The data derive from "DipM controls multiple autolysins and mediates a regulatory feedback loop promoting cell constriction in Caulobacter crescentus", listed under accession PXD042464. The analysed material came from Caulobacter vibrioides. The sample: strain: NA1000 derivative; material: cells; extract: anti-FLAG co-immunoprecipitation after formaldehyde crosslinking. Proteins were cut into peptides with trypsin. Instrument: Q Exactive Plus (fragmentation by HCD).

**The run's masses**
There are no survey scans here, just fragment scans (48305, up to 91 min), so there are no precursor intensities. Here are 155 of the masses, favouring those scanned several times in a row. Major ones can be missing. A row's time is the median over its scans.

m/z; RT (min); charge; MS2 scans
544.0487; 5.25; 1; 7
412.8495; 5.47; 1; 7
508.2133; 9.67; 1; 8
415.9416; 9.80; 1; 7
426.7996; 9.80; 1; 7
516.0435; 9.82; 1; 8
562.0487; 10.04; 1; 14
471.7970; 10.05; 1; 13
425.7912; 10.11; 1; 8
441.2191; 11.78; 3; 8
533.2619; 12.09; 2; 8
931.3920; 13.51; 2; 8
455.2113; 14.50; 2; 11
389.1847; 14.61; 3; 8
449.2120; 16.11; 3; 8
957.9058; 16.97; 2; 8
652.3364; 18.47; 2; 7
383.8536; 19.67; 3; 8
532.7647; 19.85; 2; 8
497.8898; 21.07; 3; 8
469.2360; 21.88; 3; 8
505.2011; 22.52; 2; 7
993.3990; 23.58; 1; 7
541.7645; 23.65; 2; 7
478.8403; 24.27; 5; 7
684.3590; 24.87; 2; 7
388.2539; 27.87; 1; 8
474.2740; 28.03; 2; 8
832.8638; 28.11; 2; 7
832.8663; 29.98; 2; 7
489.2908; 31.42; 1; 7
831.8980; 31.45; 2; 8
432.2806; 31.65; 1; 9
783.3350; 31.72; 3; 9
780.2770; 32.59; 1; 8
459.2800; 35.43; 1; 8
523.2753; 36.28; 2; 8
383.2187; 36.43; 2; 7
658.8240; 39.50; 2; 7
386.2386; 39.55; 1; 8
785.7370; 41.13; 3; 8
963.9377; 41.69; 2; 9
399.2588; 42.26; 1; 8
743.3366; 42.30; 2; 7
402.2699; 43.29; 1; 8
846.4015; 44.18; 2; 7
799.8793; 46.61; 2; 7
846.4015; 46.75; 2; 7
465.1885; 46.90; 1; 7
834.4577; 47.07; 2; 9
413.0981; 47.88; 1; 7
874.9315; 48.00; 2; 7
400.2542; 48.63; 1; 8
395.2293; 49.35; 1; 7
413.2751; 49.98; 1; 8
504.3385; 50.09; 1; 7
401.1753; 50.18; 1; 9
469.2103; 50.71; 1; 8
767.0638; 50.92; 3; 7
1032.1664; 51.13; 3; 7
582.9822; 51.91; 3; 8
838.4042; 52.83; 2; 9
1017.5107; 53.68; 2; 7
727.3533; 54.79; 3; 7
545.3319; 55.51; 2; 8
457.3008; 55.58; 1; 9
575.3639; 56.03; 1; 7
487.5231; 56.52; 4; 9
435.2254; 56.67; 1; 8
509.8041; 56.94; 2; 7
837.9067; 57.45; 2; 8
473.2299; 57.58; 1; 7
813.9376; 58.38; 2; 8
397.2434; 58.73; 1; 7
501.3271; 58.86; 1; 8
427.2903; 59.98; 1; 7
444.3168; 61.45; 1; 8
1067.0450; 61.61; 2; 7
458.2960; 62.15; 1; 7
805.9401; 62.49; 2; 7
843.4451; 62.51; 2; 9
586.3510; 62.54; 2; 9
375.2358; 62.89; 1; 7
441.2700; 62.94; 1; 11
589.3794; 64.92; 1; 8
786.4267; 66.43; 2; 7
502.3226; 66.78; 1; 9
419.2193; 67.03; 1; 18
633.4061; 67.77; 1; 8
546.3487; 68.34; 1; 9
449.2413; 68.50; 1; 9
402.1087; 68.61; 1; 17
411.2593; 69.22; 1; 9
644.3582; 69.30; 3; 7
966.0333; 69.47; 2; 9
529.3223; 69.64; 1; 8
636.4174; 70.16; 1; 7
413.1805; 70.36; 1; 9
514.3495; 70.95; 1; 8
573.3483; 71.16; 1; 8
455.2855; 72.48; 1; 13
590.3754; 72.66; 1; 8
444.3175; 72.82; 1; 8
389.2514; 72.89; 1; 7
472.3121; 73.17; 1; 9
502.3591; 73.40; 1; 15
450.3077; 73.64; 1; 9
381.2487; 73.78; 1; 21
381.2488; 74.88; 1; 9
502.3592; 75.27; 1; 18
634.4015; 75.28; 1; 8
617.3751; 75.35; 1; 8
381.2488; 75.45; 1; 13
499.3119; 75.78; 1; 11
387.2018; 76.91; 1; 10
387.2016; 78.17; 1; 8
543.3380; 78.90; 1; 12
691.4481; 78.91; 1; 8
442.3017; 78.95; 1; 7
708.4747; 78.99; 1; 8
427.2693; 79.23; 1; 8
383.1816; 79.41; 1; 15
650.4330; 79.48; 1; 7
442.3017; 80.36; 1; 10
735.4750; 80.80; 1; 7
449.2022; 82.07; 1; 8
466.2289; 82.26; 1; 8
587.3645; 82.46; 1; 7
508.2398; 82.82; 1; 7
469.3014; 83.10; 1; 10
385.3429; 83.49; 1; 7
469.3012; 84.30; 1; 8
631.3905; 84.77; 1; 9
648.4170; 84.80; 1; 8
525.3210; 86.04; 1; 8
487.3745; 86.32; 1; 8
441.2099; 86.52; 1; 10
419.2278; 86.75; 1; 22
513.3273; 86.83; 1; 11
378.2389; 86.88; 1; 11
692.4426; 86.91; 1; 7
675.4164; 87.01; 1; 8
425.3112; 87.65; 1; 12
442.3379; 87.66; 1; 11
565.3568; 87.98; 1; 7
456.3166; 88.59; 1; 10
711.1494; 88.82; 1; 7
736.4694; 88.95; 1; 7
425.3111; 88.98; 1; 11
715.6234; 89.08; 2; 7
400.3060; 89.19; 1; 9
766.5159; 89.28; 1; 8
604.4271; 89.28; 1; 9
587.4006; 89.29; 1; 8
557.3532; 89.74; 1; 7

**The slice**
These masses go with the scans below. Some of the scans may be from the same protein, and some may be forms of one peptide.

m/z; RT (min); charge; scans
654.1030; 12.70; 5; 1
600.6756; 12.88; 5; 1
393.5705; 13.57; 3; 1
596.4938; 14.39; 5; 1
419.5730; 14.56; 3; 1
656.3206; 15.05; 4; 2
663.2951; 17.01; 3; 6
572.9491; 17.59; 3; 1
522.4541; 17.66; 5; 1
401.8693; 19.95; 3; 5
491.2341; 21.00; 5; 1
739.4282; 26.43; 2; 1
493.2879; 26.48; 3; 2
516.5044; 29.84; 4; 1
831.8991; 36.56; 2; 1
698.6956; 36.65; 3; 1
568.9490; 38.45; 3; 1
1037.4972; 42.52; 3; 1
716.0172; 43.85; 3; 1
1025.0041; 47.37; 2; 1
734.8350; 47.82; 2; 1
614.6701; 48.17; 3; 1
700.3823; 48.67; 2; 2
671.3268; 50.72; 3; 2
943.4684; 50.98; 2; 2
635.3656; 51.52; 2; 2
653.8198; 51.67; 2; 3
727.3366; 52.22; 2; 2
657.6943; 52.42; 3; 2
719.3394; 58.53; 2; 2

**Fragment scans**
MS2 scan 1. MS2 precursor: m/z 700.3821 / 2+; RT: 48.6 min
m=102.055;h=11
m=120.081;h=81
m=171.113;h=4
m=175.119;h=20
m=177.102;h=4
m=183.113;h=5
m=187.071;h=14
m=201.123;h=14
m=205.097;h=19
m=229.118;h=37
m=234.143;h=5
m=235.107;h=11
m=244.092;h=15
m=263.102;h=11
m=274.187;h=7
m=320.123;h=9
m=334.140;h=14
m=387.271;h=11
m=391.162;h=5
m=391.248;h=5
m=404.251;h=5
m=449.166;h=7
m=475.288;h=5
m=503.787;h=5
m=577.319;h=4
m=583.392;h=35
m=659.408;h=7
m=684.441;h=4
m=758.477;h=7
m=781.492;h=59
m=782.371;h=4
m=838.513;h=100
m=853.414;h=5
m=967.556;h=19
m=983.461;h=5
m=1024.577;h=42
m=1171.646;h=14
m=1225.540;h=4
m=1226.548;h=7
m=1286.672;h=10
Peptide: IDFGEGPTPVLVR
Confidence: 0.99
Alternative assignments: -
Protein: Fumarylacetoacetate hydrolase family protein (xylX, A0A0H3C4T2)
Assigned peaks: imm E at 102.055; imm F at 120.081; y1+ at 175.119; internal-FG-CO at 177.102; internal-GE at 187.071; a2+ at 201.123; internal-FG at 205.097; b2+ at 229.118; internal-DF-CO at 235.107; internal-GEG at 244.092; internal-DF at 263.102; y2+ at 274.187; internal-DFG at 320.123; internal-FGE at 334.140; y3+ at 387.271; internal-FGEG at 391.162; y7++ at 391.248; internal-DFGE at 449.166; y10-H2O++ at 503.787; y11-H2O++ at 577.319; y5+ at 583.392; y6+ at 684.441; y7+ at 781.492; y8+ at 838.513; y9+ at 967.556; y10+ at 1024.577; y11+ at 1171.646; y12+ at 1286.672

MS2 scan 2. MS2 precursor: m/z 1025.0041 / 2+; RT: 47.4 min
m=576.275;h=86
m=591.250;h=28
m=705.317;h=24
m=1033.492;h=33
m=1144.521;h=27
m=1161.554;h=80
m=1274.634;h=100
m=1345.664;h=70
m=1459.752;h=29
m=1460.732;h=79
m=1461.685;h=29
Peptide: SNQNFLALQSQLEGTENR
Confidence: 0.90
Alternative assignments: -
Protein: LemA protein (CCNA_03568, A0A0H3CDF3)
Assigned peaks: y5+ at 576.275; b5+ at 591.250; y6+ at 705.317; y9+ at 1033.492; y10-NH3+ at 1144.521; y10+ at 1161.554; y11+ at 1274.634; y12+ at 1345.664

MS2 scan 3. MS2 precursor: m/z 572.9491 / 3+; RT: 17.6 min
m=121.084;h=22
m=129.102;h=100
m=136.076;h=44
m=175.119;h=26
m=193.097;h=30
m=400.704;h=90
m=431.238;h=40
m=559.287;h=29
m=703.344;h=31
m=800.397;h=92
Peptide: MGGDLKSVEPGSQGAQR
Confidence: 0.90
Alternative assignments: -
Protein: Fumarylacetoacetate hydrolase family protein (xylX, A0A0H3C4T2)
Assigned peaks: y1+ at 175.119; y8++ at 400.704; y4+ at 431.238; y5+ at 559.287; y7+ at 703.344; y8+ at 800.397

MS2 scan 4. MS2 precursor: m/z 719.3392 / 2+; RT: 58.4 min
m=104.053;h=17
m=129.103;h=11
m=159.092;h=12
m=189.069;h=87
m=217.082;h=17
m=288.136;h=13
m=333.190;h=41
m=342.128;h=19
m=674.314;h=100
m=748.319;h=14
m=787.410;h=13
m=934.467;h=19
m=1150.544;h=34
Peptide: MGVSEFLPEDWK
Confidence: 0.99
Alternative assignments: -
Protein: Fumarylacetoacetate hydrolase family protein (xylX, A0A0H3C4T2)
Assigned peaks: imm M at 104.053; y1-H2O+ at 129.103; imm W at 159.092; b2+ at 189.069; internal-SE at 217.082; b3+ at 288.136; y2+ at 333.190; internal-PED at 342.128; y5+ at 674.314; y7+ at 934.467; y9+ at 1150.544

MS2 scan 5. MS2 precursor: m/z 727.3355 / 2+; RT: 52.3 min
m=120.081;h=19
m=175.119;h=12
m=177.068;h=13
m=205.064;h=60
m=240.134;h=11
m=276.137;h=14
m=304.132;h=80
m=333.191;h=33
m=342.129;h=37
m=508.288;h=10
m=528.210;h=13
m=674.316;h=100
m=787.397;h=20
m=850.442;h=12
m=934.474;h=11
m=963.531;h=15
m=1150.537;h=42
Relative to scan 4, this peptide measures about 15.99 Da heavier. Shared peaks include that scan's y2+, y5+, y7+ and y9+. Shifted by that mass: scan 4's b2+ to 205.064, b3+ to 304.132.
Peptide: M[+15.9949]GVSEFLPEDWK
Confidence: 0.99
Alternative assignments: -
Protein: Fumarylacetoacetate hydrolase family protein (xylX, A0A0H3C4T2)
Assigned peaks: imm F at 120.081; a2+ at 177.068; b2+ at 205.064; b3-CH4SO+ at 240.134; a3+ at 276.137; b3+ at 304.132; y2+ at 333.191; internal-PED at 342.129; internal-PEDW at 528.210; y5+ at 674.316; y6+ at 787.397; y7+ at 934.474; y9+ at 1150.537

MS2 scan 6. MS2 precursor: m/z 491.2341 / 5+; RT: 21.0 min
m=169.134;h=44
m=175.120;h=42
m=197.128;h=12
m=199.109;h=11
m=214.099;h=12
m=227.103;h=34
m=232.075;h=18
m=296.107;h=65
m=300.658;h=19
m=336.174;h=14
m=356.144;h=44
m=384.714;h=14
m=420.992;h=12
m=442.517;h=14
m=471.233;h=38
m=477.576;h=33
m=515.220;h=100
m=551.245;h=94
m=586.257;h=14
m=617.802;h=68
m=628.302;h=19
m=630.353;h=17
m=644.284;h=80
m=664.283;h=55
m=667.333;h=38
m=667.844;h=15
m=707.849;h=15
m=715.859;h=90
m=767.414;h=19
Peptide: GRDGEIAC[+57.0215]YPVSENHHEGGVLR
Confidence: 0.90
Alternative assignments: -
Protein: N5-carboxyaminoimidazole ribonucleotide synthase (purK, A0A0H3CBG8)
Assigned peaks: internal-PV-CO at 169.134; y1+ at 175.120; internal-PV at 197.128; internal-AC[+57.0215] at 232.075; y13+++ at 477.576; b5+ at 515.220; b10-H2O++ at 551.245; y11++ at 617.802; b6+ at 628.302; y6+ at 630.353; y12++ at 667.333; y13++ at 715.859; y7+ at 767.414

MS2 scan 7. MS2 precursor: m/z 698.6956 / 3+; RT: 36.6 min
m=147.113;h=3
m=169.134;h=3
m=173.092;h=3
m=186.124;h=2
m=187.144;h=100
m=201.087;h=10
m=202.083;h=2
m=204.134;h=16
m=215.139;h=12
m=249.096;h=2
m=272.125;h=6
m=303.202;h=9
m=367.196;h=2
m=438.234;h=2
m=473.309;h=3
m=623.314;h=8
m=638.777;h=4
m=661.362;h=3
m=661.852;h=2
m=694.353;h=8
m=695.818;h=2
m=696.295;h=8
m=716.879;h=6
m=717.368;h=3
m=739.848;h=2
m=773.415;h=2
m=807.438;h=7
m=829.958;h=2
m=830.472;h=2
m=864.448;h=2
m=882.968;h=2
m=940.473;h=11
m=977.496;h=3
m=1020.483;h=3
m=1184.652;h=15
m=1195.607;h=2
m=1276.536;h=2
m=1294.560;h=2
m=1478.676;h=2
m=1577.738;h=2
Peptide: SNM[+15.9949]SLISRDPAVLAGQAYGK
Confidence: 0.99
Alternative assignments: -
Protein: Fumarylacetoacetate hydrolase family protein (xylX, A0A0H3C4T2)
Assigned peaks: y1+ at 147.113; y2-H2O+ at 186.124; b2+ at 202.083; y2+ at 204.134; y3+ at 367.196; y4+ at 438.234; y6+ at 623.314; y7+ at 694.353; y14++ at 716.879; y15++ at 773.415; y8+ at 807.438; y16++ at 829.958; b17++ at 864.448; b9+ at 1020.483

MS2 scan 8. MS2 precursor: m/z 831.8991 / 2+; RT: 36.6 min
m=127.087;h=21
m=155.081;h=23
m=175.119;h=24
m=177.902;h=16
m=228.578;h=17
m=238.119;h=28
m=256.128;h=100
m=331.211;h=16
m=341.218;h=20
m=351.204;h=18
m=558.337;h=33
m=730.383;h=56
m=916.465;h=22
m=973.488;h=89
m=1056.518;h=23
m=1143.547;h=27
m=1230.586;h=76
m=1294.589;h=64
Peptide: GPTLSSM[+15.9949]GWGDQVGVR
Confidence: 0.99
Alternative assignments: -
Protein: Fumarylacetoacetate hydrolase family protein (xylX, A0A0H3C4T2)
Assigned peaks: a2+ at 127.087; b2+ at 155.081; y1+ at 175.119; b3-H2O+ at 238.119; b3+ at 256.128; y3+ at 331.211; b4-H2O+ at 351.204; y5+ at 558.337; y7+ at 730.383; y8+ at 916.465; y9+ at 973.488; y10-CH4SO+ at 1056.518; y12-CH4SO+ at 1230.586; y12+ at 1294.589

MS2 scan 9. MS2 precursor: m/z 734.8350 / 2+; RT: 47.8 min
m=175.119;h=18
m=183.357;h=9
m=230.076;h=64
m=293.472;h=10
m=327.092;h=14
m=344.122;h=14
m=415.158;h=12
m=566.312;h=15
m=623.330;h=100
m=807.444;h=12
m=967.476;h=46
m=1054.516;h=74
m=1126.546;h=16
Peptide: DNNASC[+57.0215]AIGPFFR
Confidence: 0.99
Alternative assignments: -
Protein: Fumarylacetoacetate hydrolase family protein (xylX, A0A0H3C4T2)
Assigned peaks: y1+ at 175.119; b2+ at 230.076; b3-NH3+ at 327.092; b3+ at 344.122; b4+ at 415.158; y4+ at 566.312; y5+ at 623.330; y7+ at 807.444; y8+ at 967.476; y9+ at 1054.516

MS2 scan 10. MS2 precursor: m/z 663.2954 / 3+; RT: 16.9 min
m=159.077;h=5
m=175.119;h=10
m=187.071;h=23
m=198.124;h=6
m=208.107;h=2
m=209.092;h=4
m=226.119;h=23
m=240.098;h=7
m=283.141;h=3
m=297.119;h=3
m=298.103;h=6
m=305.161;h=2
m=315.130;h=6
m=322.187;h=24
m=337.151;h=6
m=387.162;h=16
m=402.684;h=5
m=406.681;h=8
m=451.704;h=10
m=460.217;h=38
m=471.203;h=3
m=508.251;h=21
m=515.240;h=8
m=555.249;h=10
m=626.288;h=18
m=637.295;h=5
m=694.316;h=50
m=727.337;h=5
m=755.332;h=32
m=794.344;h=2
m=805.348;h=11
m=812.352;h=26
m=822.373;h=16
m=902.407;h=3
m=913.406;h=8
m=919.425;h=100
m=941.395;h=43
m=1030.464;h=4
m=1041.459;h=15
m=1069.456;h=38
Peptide: DDRPAAEGEQPQGEGEFR
Confidence: 0.99
Alternative assignments: -
Protein: DUF4167 domain-containing protein (CCNA_00920, A0A0H3C6N5)
Assigned peaks: internal-EG-CO at 159.077; y1+ at 175.119; internal-EG at 187.071; y3++ at 226.119; internal-PQG at 283.141; internal-GEQ-H2O at 297.119; y2-NH3+ at 305.161; internal-GEQ at 315.130; y2+ at 322.187; b3+ at 387.162; y7-H2O++ at 402.684; b8++ at 406.681; y8-NH3++ at 451.704; y8++ at 460.217; b9++ at 471.203; y4+ at 508.251; y9-H2O++ at 515.240; b5+ at 555.249; b6+ at 626.288; y5+ at 637.295; y6+ at 694.316; a7+ at 727.337; b7+ at 755.332; b8-H2O+ at 794.344; y7-NH3+ at 805.348; b8+ at 812.352; y7+ at 822.373; y8-NH3+ at 902.407; a9+ at 913.406; y8+ at 919.425; b9+ at 941.395; y9-NH3+ at 1030.464; a10+ at 1041.459; b10+ at 1069.456

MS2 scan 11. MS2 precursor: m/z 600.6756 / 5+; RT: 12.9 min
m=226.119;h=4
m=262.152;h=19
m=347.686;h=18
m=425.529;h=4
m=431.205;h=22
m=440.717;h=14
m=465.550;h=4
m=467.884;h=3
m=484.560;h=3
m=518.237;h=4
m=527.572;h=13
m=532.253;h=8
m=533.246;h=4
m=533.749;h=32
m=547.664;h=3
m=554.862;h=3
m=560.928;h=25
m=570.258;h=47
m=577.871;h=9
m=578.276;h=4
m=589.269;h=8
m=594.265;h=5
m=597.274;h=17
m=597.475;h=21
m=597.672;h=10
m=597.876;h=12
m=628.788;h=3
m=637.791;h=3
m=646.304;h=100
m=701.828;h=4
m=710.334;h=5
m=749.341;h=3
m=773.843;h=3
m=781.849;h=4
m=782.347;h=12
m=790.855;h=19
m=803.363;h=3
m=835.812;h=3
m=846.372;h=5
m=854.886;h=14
Peptide: DDRPRDDRPAAEGEQPQGEGEFRESR
Confidence: 0.90
Alternative assignments: -
Protein: DUF4167 domain-containing protein (CCNA_00920, A0A0H3C6N5)
Assigned peaks: internal-QP at 226.119; y2+ at 262.152; y5++ at 347.686; y11+++ at 431.205; y7++ at 440.717; b12+++ at 465.550; b13+++ at 484.560; b14+++ at 527.572; y9++ at 533.749; b15+++ at 570.258; b10-NH3++ at 589.269; parent-NH3^5 at 597.274; parent-NH3^5 M+1 at 597.475; parent-NH3^5 M+2 at 597.672; parent-NH3^5 M+3 at 597.876; y11-NH3++ at 637.791; y11++ at 646.304; y12-NH3++ at 701.828; y12++ at 710.334; b14-H2O++ at 781.849; b14-NH3++ at 782.347; b14++ at 790.855; y14++ at 803.363; b15-NH3++ at 846.372; b15++ at 854.886

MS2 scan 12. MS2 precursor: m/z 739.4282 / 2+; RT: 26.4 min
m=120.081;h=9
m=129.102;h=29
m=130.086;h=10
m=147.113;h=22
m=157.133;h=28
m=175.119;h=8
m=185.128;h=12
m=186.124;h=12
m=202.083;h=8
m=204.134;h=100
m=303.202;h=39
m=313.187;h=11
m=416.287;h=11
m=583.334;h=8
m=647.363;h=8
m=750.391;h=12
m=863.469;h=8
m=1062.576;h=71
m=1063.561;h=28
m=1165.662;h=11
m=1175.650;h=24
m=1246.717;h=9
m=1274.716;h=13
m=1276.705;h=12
Peptide: AIQPNRPVADIVGK
Confidence: 0.90
Alternative assignments: -
Protein: DUF4167 domain-containing protein (CCNA_00920, A0A0H3C6N5)
Assigned peaks: y1-H2O+ at 129.102; y1-NH3+ at 130.086; y1+ at 147.113; a2+ at 157.133; b2+ at 185.128; y2-H2O+ at 186.124; y2+ at 204.134; y3+ at 303.202; b3+ at 313.187; y4+ at 416.287; y11++ at 583.334; y12++ at 647.363; b10+ at 1062.576; y11+ at 1165.662; b11+ at 1175.650; a12+ at 1246.717; b12+ at 1274.716; y12-NH3+ at 1276.705

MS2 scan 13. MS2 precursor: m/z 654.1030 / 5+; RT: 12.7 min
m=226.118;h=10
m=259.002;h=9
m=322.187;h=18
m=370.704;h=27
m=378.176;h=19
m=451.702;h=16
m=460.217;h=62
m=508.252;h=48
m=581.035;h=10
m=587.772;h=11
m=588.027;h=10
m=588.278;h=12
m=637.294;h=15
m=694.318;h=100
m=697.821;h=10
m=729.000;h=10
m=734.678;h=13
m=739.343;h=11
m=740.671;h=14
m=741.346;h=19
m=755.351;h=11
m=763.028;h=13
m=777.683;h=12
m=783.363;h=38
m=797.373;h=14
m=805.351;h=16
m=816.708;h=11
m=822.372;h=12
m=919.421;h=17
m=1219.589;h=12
Against scan 10, this peptide measures about 1278.61 Da heavier. Shared peaks include that scan's y2+, y3++, y4+, y5+, y6+, y7+, y8+ and y8++.
Peptide: DDRPRDDRPRDDRPAAEGEQPQGEGEFR
Confidence: 0.90
Alternative assignments: -
Protein: DUF4167 domain-containing protein (CCNA_00920, A0A0H3C6N5)
Assigned peaks: y3++ at 226.118; y2+ at 322.187; b6++ at 378.176; y8-NH3++ at 451.702; y8++ at 460.217; y4+ at 508.252; b14+++ at 588.278; y5+ at 637.294; y6+ at 694.318; b11++ at 697.821; b19+++ at 740.671; b6+ at 755.351; b20+++ at 783.363; y7-NH3+ at 805.351; y7+ at 822.372; y8+ at 919.421

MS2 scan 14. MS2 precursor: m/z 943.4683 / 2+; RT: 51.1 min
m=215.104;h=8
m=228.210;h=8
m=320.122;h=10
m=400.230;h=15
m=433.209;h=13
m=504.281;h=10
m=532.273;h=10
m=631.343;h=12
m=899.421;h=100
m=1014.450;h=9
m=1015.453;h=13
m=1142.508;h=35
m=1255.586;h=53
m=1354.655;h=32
Peptide: LGFDVVIQDPEEGSPAGR
Confidence: 0.90
Alternative assignments: -
Protein: N5-carboxyaminoimidazole ribonucleotide synthase (purK, A0A0H3CBG8)
Assigned peaks: internal-DV at 215.104; internal-GFD at 320.122; y4+ at 400.230; b4+ at 433.209; a5+ at 504.281; b5+ at 532.273; b6+ at 631.343; y9+ at 899.421; y10+ at 1014.450; y11+ at 1142.508; y12+ at 1255.586; y13+ at 1354.655

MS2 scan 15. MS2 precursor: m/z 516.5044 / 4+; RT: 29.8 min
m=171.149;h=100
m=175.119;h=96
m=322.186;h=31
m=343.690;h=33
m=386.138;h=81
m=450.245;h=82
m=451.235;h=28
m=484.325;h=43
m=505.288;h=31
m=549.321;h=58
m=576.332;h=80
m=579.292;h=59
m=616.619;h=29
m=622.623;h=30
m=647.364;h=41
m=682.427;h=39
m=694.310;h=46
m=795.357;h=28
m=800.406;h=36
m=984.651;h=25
Peptide: VVDSERDGEYINHVFQR
Confidence: 0.90
Alternative assignments: -
Protein: Methyltransferase (CCNA_01748, A0A0H3C8W5)
Assigned peaks: a2+ at 171.149; y1+ at 175.119; y5++ at 343.690; y3+ at 450.245

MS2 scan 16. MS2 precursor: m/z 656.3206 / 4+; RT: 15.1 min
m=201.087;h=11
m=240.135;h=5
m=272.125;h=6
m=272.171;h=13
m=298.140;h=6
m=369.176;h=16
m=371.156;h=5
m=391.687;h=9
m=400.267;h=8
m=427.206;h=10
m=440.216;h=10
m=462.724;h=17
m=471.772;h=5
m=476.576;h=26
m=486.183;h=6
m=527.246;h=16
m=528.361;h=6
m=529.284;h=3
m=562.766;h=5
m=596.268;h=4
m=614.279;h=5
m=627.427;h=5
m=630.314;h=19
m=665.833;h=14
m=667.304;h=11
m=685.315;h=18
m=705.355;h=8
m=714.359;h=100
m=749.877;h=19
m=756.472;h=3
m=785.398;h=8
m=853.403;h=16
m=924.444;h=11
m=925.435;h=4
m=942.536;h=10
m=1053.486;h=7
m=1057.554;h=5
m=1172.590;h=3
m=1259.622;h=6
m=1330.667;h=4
Peptide: APEAASSAPAAEAAPASDDGEEVKKPR
Confidence: 0.90
Alternative assignments: PAEAASSAPAAEAAPASDDGEEVKKPR [0.10]
The peaks leave doubt about the order of one residue pair.
Protein: DUF4167 domain-containing protein (CCNA_00920, A0A0H3C6N5)
Assigned peaks (first sequence): internal-EA at 201.087; internal-APA at 240.135; internal-EAA at 272.125; y2+ at 272.171; b3+ at 298.140; b4+ at 369.176; internal-PASD at 371.156; y3+ at 400.267; b5+ at 440.216; y8++ at 471.772; y13+++ at 476.576; internal-PASDD at 486.183; b6+ at 527.246; y4+ at 528.361; y9++ at 529.284; b7-H2O+ at 596.268; b7+ at 614.279; y5+ at 627.427; y11++ at 630.314; y12++ at 665.833; b8-H2O+ at 667.304; b8+ at 685.315; y13-H2O++ at 705.355; y13++ at 714.359; y14++ at 749.877; y6+ at 756.472; y15++ at 785.398; b10+ at 853.403; b11+ at 924.444; y8+ at 942.536; b12+ at 1053.486; y9+ at 1057.554; y10+ at 1172.590; y11+ at 1259.622; y12+ at 1330.667

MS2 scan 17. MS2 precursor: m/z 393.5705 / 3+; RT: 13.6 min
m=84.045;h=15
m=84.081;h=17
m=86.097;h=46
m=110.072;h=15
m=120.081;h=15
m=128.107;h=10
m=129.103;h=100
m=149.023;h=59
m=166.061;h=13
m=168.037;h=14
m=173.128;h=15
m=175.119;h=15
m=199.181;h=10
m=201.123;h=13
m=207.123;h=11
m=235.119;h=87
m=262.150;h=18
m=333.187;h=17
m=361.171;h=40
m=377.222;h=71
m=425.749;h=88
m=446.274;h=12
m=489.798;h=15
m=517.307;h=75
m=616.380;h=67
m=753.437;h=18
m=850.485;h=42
Peptide: VTKPHVALTGR
Confidence: 0.99
Alternative assignments: -
Protein: GDP-perosamine synthase (per, Q9A9H3)
Assigned peaks: imm K-NH3 at 84.081; imm L/I at 86.097; imm H at 110.072; a2+ at 173.128; y1+ at 175.119; b2+ at 201.123; internal-PH-CO at 207.123; internal-PH at 235.119; y3+ at 333.187; y7++ at 377.222; y8++ at 425.749; y4+ at 446.274; y9++ at 489.798; y5+ at 517.307; y6+ at 616.380; y7+ at 753.437; y8+ at 850.485

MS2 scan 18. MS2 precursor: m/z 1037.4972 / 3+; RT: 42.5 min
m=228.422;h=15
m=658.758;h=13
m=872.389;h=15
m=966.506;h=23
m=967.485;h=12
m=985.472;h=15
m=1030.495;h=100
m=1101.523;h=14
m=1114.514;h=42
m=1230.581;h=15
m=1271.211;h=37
Peptide: GERDPM[+15.9949]AVIEPEASPLTAEAPAGEGSPM[+15.9949]LR
Confidence: 0.60
Alternative assignments: -
Protein: DUF4167 domain-containing protein (CCNA_00920, A0A0H3C6N5), if the peptide is right
Assigned peaks: b8+ at 872.389; b9+ at 985.472; y10+ at 1030.495; y11+ at 1101.523; b10+ at 1114.514; y12+ at 1230.581

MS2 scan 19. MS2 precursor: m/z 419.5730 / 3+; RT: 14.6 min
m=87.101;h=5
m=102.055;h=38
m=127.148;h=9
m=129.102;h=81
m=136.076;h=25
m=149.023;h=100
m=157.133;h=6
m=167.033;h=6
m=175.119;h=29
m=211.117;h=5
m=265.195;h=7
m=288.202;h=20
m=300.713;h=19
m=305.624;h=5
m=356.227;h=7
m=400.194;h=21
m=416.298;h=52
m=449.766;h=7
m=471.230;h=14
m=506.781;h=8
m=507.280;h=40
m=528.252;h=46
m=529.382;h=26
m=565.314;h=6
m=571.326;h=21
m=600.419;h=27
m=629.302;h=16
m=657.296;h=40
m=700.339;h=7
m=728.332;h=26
Peptide: ARGDAGEALKIR
Confidence: 0.99
Alternative assignments: -
Protein: Fumarylacetoacetate hydrolase family protein (xylX, A0A0H3C4T2)
Assigned peaks: imm E at 102.055; y1+ at 175.119; b2-NH3+ at 211.117; y4++ at 265.195; y2+ at 288.202; y5++ at 300.713; y6-H2O++ at 356.227; b4+ at 400.194; y3+ at 416.298; b5+ at 471.230; b6+ at 528.252; y4+ at 529.382; y5+ at 600.419; a7+ at 629.302; b7+ at 657.296; a8+ at 700.339; b8+ at 728.332

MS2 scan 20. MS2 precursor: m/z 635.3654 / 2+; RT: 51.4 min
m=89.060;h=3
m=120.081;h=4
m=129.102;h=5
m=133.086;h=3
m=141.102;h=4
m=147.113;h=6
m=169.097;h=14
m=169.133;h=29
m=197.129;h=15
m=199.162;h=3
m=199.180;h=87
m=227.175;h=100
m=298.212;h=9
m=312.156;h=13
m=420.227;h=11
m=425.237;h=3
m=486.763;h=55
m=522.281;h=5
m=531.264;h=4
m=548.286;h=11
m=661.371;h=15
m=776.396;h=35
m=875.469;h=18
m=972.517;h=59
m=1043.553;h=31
Peptide: LLAPVDLQC[+57.0215]LK
Confidence: 0.99
Alternative assignments: -
Protein: Fumarylacetoacetate hydrolase family protein (xylX, A0A0H3C4T2)
Assigned peaks: y1-H2O+ at 129.102; internal-AP-CO at 141.102; y1+ at 147.113; internal-AP at 169.097; internal-PV-CO at 169.133; internal-PV at 197.129; a2+ at 199.180; b2+ at 227.175; b3+ at 298.212; internal-PVD at 312.156; y3+ at 420.227; internal-PVDL at 425.237; y8++ at 486.763; y9++ at 522.281; y4-NH3+ at 531.264; y4+ at 548.286; y5+ at 661.371; y6+ at 776.396; y7+ at 875.469; y8+ at 972.517; y9+ at 1043.553

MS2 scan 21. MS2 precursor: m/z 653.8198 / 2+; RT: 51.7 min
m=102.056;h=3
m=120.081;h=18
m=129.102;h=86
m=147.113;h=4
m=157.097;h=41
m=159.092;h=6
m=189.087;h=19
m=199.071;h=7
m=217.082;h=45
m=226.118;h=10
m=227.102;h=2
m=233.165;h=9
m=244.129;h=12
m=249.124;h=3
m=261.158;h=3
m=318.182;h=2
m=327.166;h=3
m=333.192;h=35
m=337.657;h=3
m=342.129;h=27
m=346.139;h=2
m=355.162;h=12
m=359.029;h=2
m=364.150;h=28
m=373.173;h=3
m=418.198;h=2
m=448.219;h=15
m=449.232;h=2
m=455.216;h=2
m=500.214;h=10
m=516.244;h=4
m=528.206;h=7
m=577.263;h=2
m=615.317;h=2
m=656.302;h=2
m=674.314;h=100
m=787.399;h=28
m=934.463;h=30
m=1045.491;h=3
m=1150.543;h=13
Compared with scan 4, this peptide measures about 131.04 Da lighter. Recurring here: scan 4's y2+, y5+, y7+ and y9+. Moved by the same mass: scan 4's b3+ to 157.097 (b2+ here).
Peptide: GVSEFLPEDWK
Confidence: 0.99
Alternative assignments: -
Protein: Fumarylacetoacetate hydrolase family protein (xylX, A0A0H3C4T2)
Assigned peaks: imm E at 102.056; imm F at 120.081; a2+ at 129.102; y1+ at 147.113; b2+ at 157.097; imm W at 159.092; internal-SE-CO at 189.087; internal-SE-H2O at 199.071; internal-SE at 217.082; b3-H2O+ at 226.118; internal-PE at 227.102; internal-FL-CO at 233.165; b3+ at 244.129; internal-FL at 261.158; y2+ at 333.192; y5++ at 337.657; internal-PED at 342.129; internal-SEF-H2O at 346.139; b4-H2O+ at 355.162; internal-SEF at 364.150; b4+ at 373.173; y3+ at 448.219; internal-LPED at 455.216; internal-PEDW at 528.206; y4+ at 577.263; b6-H2O+ at 615.317; y5-H2O+ at 656.302; y5+ at 674.314; y6+ at 787.399; y7+ at 934.463; y8-H2O+ at 1045.491; y9+ at 1150.543

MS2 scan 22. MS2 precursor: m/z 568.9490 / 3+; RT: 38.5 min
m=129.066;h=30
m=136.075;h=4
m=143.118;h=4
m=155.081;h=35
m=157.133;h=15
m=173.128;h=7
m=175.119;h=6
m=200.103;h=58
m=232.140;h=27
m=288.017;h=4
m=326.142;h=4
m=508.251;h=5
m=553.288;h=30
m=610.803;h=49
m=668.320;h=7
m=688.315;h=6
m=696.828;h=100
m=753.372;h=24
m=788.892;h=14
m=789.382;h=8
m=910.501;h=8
Peptide: GAALGN[+0.9840]DVNLRDFEGR
Confidence: 0.99
Alternative assignments: -
Protein: Fumarylacetoacetate hydrolase family protein (xylX, A0A0H3C4T2)
Assigned peaks: b2+ at 129.066; y1+ at 175.119; b3+ at 200.103; y2+ at 232.140; y4+ at 508.251; y9++ at 553.288; y10++ at 610.803; y11++ at 668.320; y12-NH3++ at 688.315; y12++ at 696.828; y13++ at 753.372; y14++ at 788.892

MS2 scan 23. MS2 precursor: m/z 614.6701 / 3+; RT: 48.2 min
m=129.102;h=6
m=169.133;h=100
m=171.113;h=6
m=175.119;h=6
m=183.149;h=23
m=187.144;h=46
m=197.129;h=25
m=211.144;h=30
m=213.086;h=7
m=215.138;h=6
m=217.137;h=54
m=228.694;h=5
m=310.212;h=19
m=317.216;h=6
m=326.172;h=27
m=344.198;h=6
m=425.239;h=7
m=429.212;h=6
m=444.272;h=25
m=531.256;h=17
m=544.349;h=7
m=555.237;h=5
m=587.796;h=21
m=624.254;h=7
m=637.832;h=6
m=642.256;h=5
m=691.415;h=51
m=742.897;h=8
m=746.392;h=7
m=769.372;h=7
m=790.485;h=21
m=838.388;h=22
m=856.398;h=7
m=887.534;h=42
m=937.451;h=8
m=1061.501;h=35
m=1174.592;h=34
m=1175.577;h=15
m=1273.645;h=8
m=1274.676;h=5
Peptide: TLSMHQASVPVFVQGLK
Confidence: 0.99
Alternative assignments: -
Protein: DUF1993 domain-containing protein (CCNA_03769, A0A0H3CD32)
Assigned peaks: y1-H2O+ at 129.102; a2+ at 187.144; b2-H2O+ at 197.129; b2+ at 215.138; y3+ at 317.216; internal-PVF at 344.198; y8++ at 444.272; y5+ at 544.349; y6+ at 691.415; b7+ at 769.372; y7+ at 790.485; b8-H2O+ at 838.388; b8+ at 856.398; y8+ at 887.534; b9-H2O+ at 937.451

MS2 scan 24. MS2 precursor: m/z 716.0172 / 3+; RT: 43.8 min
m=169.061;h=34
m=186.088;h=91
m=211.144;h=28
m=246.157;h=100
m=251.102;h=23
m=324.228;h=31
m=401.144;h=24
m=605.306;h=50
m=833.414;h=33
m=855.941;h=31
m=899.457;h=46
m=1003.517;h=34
Peptide: ANYSAQAQTHAAVIDMLDAR
Confidence: 0.90
Alternative assignments: -
Protein: DUF484 domain-containing protein (CCNA_00350, A0A0H3C6L2)
Assigned peaks: b2-NH3+ at 169.061; b2+ at 186.088; y2+ at 246.157; internal-YS at 251.102; y5+ at 605.306; y7+ at 833.414; y16++ at 855.941; y17++ at 899.457; y9+ at 1003.517

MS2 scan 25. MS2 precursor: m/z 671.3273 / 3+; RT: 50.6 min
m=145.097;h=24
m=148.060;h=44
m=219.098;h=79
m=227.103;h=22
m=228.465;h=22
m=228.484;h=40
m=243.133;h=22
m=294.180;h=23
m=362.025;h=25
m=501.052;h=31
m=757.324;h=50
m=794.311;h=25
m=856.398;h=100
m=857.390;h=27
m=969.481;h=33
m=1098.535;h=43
Peptide: GERDPMAVIEPEASPLTAE
Confidence: 0.90
Alternative assignments: -
Protein: DUF4167 domain-containing protein (CCNA_00920, A0A0H3C6N5)
Assigned peaks: y1+ at 148.060; y2+ at 219.098; internal-EP at 227.103; internal-IE at 243.133; b7+ at 757.324; b8+ at 856.398; b9+ at 969.481; b10+ at 1098.535

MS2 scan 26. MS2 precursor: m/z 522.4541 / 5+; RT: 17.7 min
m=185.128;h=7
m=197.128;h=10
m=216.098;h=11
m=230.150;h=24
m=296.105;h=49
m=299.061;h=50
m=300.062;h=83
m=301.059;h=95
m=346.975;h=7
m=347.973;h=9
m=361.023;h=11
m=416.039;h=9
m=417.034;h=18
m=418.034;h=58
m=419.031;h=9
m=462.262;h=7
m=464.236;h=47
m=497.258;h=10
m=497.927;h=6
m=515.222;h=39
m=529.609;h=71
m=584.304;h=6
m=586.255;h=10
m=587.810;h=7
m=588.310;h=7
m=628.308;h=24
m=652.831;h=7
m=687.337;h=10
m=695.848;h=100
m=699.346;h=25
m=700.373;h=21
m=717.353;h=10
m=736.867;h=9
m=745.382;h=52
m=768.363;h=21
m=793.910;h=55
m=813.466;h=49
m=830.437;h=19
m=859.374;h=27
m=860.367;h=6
Against scan 6, this peptide measures about 156.10 Da heavier. Shared peaks include scan 6's b5+ and b6+. Shifted by that mass, divided by the ion's charge: that scan's y11++ to 695.848 (y12++ here), y12++ to 745.382 (y13++ here), y13++ to 793.910 (y14++ here), y13+++ to 529.609 (y14+++ here).
Peptide: GRDGEIAC[+57.0215]YPVSENHHEGGVLRR
Confidence: 0.90
Alternative assignments: -
Protein: N5-carboxyaminoimidazole ribonucleotide synthase (purK, A0A0H3CBG8)
Assigned peaks: internal-IA at 185.128; internal-PV at 197.128; y8++ at 462.262; y12+++ at 464.236; y13+++ at 497.258; b5+ at 515.222; y14+++ at 529.609; y10++ at 587.810; y10++ M+1 at 588.310; b6+ at 628.308; y12-NH3++ at 687.337; y12++ at 695.848; b7+ at 699.346; y13-NH3++ at 736.867; y13++ at 745.382; y14++ at 793.910; b8+ at 859.374

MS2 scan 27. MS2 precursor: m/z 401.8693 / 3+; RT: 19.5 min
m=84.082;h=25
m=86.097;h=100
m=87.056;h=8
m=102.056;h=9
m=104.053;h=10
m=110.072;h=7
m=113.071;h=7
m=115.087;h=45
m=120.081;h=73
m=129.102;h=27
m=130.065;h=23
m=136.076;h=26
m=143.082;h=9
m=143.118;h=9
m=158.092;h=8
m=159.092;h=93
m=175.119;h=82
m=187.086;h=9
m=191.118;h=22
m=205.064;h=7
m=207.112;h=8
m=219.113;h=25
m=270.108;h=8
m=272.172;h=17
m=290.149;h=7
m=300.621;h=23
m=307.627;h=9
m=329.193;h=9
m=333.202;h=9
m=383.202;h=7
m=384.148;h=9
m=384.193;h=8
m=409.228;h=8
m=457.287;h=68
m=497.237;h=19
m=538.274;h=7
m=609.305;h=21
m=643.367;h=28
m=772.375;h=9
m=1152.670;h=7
Peptide: AAFAAYAEHPR
Confidence: 0.99
Alternative assignments: -
Protein: Glycerophosphotransferase-related protein (CCNA_01225, A0A0H3C7F6)
Assigned peaks: imm E at 102.056; imm H at 110.072; a2+ at 115.087; imm F at 120.081; imm Y at 136.076; b2+ at 143.082; y1-NH3+ at 158.092; y1+ at 175.119; y2+ at 272.172; b3+ at 290.149; y3+ at 409.228; y4+ at 538.274; y5+ at 609.305; y6+ at 772.375

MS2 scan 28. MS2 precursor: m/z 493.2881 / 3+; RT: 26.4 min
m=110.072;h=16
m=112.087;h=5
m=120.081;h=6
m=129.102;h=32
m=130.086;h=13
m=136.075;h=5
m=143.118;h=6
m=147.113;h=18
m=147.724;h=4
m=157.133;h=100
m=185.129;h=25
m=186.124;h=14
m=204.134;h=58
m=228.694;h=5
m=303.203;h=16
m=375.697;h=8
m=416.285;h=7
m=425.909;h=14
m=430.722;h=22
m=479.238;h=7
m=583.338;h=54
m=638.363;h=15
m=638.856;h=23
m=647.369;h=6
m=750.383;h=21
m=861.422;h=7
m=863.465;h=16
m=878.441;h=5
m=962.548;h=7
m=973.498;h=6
The same neutral mass as scan 12, in a different charge state and at about the same time. The peaks in common include that scan's b2+, y1+, y2+, y3+, y4+, y11++ and y12++.
Peptide: AIQPNRPVADIVGK
Confidence: 0.90
Alternative assignments: -
Protein: DUF4167 domain-containing protein (CCNA_00920, A0A0H3C6N5)
Assigned peaks: imm R-NH3 at 112.087; y1-H2O+ at 129.102; y1-NH3+ at 130.086; y1+ at 147.113; a2+ at 157.133; b2+ at 185.129; y2-H2O+ at 186.124; y2+ at 204.134; y3+ at 303.203; y4+ at 416.285; y11++ at 583.338; y12-H2O++ at 638.363; y12-NH3++ at 638.856; y12++ at 647.369

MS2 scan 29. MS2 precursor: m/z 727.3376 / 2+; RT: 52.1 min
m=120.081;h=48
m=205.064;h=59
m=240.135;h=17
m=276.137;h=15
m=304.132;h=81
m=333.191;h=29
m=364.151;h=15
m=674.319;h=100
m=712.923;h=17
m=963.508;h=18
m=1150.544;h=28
The same precursor as scan 5 and at about the same time. The peaks in common include that scan's b2+, b3+, y2+, y5+ and y9+.
Peptide: M[+15.9949]GVSEFLPEDWK
Confidence: 0.90
Alternative assignments: -
Protein: Fumarylacetoacetate hydrolase family protein (xylX, A0A0H3C4T2)
Assigned peaks: imm F at 120.081; b2+ at 205.064; b3-CH4SO+ at 240.135; a3+ at 276.137; b3+ at 304.132; y2+ at 333.191; internal-SEF at 364.151; y5+ at 674.319; y9+ at 1150.544

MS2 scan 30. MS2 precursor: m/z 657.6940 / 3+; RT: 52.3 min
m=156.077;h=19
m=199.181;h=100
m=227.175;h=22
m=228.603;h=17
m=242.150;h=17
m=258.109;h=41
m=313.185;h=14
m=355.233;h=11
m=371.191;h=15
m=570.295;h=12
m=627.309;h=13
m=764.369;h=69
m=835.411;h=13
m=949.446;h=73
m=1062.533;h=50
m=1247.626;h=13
Peptide: LIQEIQAIINAPERPEH
Confidence: 0.90
Alternative assignments: -
Protein: Uncharacterized protein (CCNA_00020, A0A0H3C3L3)
Assigned peaks: y1+ at 156.077; a2+ at 199.181; b2+ at 227.175; internal-IQ at 242.150; internal-QE at 258.109; internal-IQA at 313.185; b3+ at 355.233; internal-IQE at 371.191; y6+ at 764.369; y7+ at 835.411; y8+ at 949.446; y9+ at 1062.533

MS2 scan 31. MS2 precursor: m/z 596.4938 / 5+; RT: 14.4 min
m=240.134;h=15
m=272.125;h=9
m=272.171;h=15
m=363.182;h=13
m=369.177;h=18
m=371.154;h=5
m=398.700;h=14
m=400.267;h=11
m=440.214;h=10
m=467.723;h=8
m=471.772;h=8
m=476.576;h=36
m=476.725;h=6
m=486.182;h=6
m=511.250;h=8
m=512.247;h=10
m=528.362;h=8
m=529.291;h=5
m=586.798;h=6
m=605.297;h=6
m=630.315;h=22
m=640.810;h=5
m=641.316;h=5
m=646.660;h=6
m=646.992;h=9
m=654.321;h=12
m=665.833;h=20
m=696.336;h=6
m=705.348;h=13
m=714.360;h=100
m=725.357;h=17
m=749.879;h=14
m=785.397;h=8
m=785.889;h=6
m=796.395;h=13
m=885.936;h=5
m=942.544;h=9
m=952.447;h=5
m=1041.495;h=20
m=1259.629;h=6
Against scan 16, the neutral mass is about 356.18 Da heavier. The peaks in common include that scan's y9++, y11+, y11++, y12++, y13++, y13+++, y14++ and y15++. Shifted by that mass: scan 16's b3+ to 654.321 (b6+ here), b4+ to 725.357 (b7+ here), b5+ to 796.395 (b8+ here), b8+ to 1041.495 (b11+ here).
Peptide: AERAPEAASSAPAAEAAPASDDGEEVKKPR
Confidence: 0.99
Alternative assignments: -
Protein: DUF4167 domain-containing protein (CCNA_00920, A0A0H3C6N5)
Assigned peaks: internal-APA at 240.134; internal-EAA at 272.125; y2+ at 272.171; b7++ at 363.182; internal-APEA at 369.177; internal-PASD at 371.154; b8++ at 398.700; y3+ at 400.267; internal-PAAEA at 440.214; y8++ at 471.772; y13+++ at 476.576; b10-H2O++ at 476.725; internal-PASDD at 486.182; internal-PAAEAA at 511.250; b11-H2O++ at 512.247; y4+ at 528.362; y9++ at 529.291; y10++ at 586.798; b13++ at 605.297; y11++ at 630.315; b14++ at 640.810; b14++ M+1 at 641.316; y19+++ at 646.660; y19+++ M+1 at 646.992; b6+ at 654.321; y12++ at 665.833; b15-H2O++ at 696.336; y13++ at 714.360; b7+ at 725.357; y14++ at 749.879; y15++ at 785.397; b8+ at 796.395; y8+ at 942.544; b10-H2O+ at 952.447; b11+ at 1041.495; y11+ at 1259.629

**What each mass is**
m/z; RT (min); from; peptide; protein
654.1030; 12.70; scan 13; DDRPRDDRPRDDRPAAEGEQPQGEGEFR; DUF4167 domain-containing protein (A0A0H3C6N5)
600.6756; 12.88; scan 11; DDRPRDDRPAAEGEQPQGEGEFRESR; DUF4167 domain-containing protein (A0A0H3C6N5)
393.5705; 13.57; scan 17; VTKPHVALTGR; per
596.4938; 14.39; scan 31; AERAPEAASSAPAAEAAPASDDGEEVKKPR; DUF4167 domain-containing protein (A0A0H3C6N5)
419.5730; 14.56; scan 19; ARGDAGEALKIR; xylX
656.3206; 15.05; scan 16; APEAASSAPAAEAAPASDDGEEVKKPR; DUF4167 domain-containing protein (A0A0H3C6N5)
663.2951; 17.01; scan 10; DDRPAAEGEQPQGEGEFR; DUF4167 domain-containing protein (A0A0H3C6N5)
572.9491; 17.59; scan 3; MGGDLKSVEPGSQGAQR; xylX
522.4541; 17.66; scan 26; GRDGEIAC[+57.0215]YPVSENHHEGGVLRR; purK
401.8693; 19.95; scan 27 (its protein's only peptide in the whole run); AAFAAYAEHPR; Glycerophosphotransferase-related protein (A0A0H3C7F6) (rests on one peptide)
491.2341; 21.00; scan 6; GRDGEIAC[+57.0215]YPVSENHHEGGVLR; purK
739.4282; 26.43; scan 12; AIQPNRPVADIVGK; DUF4167 domain-containing protein (A0A0H3C6N5)
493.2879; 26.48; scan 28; AIQPNRPVADIVGK; DUF4167 domain-containing protein (A0A0H3C6N5)
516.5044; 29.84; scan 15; VVDSERDGEYINHVFQR; Methyltransferase (A0A0H3C8W5)
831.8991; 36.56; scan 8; GPTLSSM[+15.9949]GWGDQVGVR; xylX
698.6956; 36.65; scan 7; SNM[+15.9949]SLISRDPAVLAGQAYGK; xylX
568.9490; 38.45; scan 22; GAALGN[+0.9840]DVNLRDFEGR; xylX
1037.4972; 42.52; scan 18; GERDPM[+15.9949]AVIEPEASPLTAEAPAGEGSPM[+15.9949]LR (uncertain); DUF4167 domain-containing protein (A0A0H3C6N5), if the peptide is right
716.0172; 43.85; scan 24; ANYSAQAQTHAAVIDMLDAR; DUF484 domain-containing protein (A0A0H3C6L2)
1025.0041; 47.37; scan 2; SNQNFLALQSQLEGTENR; LemA protein (A0A0H3CDF3)
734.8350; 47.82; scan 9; DNNASC[+57.0215]AIGPFFR; xylX
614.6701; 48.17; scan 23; TLSMHQASVPVFVQGLK; DUF1993 domain-containing protein (A0A0H3CD32)
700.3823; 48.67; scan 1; IDFGEGPTPVLVR; xylX
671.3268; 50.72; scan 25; GERDPMAVIEPEASPLTAE; DUF4167 domain-containing protein (A0A0H3C6N5)
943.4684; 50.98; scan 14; LGFDVVIQDPEEGSPAGR; purK
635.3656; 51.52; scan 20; LLAPVDLQC[+57.0215]LK; xylX
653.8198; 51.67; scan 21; GVSEFLPEDWK; xylX
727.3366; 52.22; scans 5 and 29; M[+15.9949]GVSEFLPEDWK; xylX
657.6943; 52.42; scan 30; LIQEIQAIINAPERPEH; Uncharacterized protein (A0A0H3C3L3)
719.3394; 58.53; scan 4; MGVSEFLPEDWK; xylX

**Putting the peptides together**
- Scans 1, 3, 4, 5, 7, 8, 9, 19, 20, 21, 22 and 29: 10 peptides of Fumarylacetoacetate hydrolase family protein (xylX, A0A0H3C4T2). These scans cover residues 1-12, 20-32, 88-98, 117-128, 135-151, 180-195, 219-234, 244-256 and 288-307 of its 384 residues.
- Scans 6, 14 and 26: 3 peptides of N5-carboxyaminoimidazole ribonucleotide synthase (purK, A0A0H3CBG8). These scans cover residues 31-48 and 200-222 of its 361 residues.
- Scans 10, 11, 12, 13, 16, 25, 28 and 31: 7 peptides of DUF4167 domain-containing protein (CCNA_00920, A0A0H3C6N5). These scans cover residues 85-98, 225-255, 272-290 and 318-347 of its 370 residues. Scan 18 may belong here too.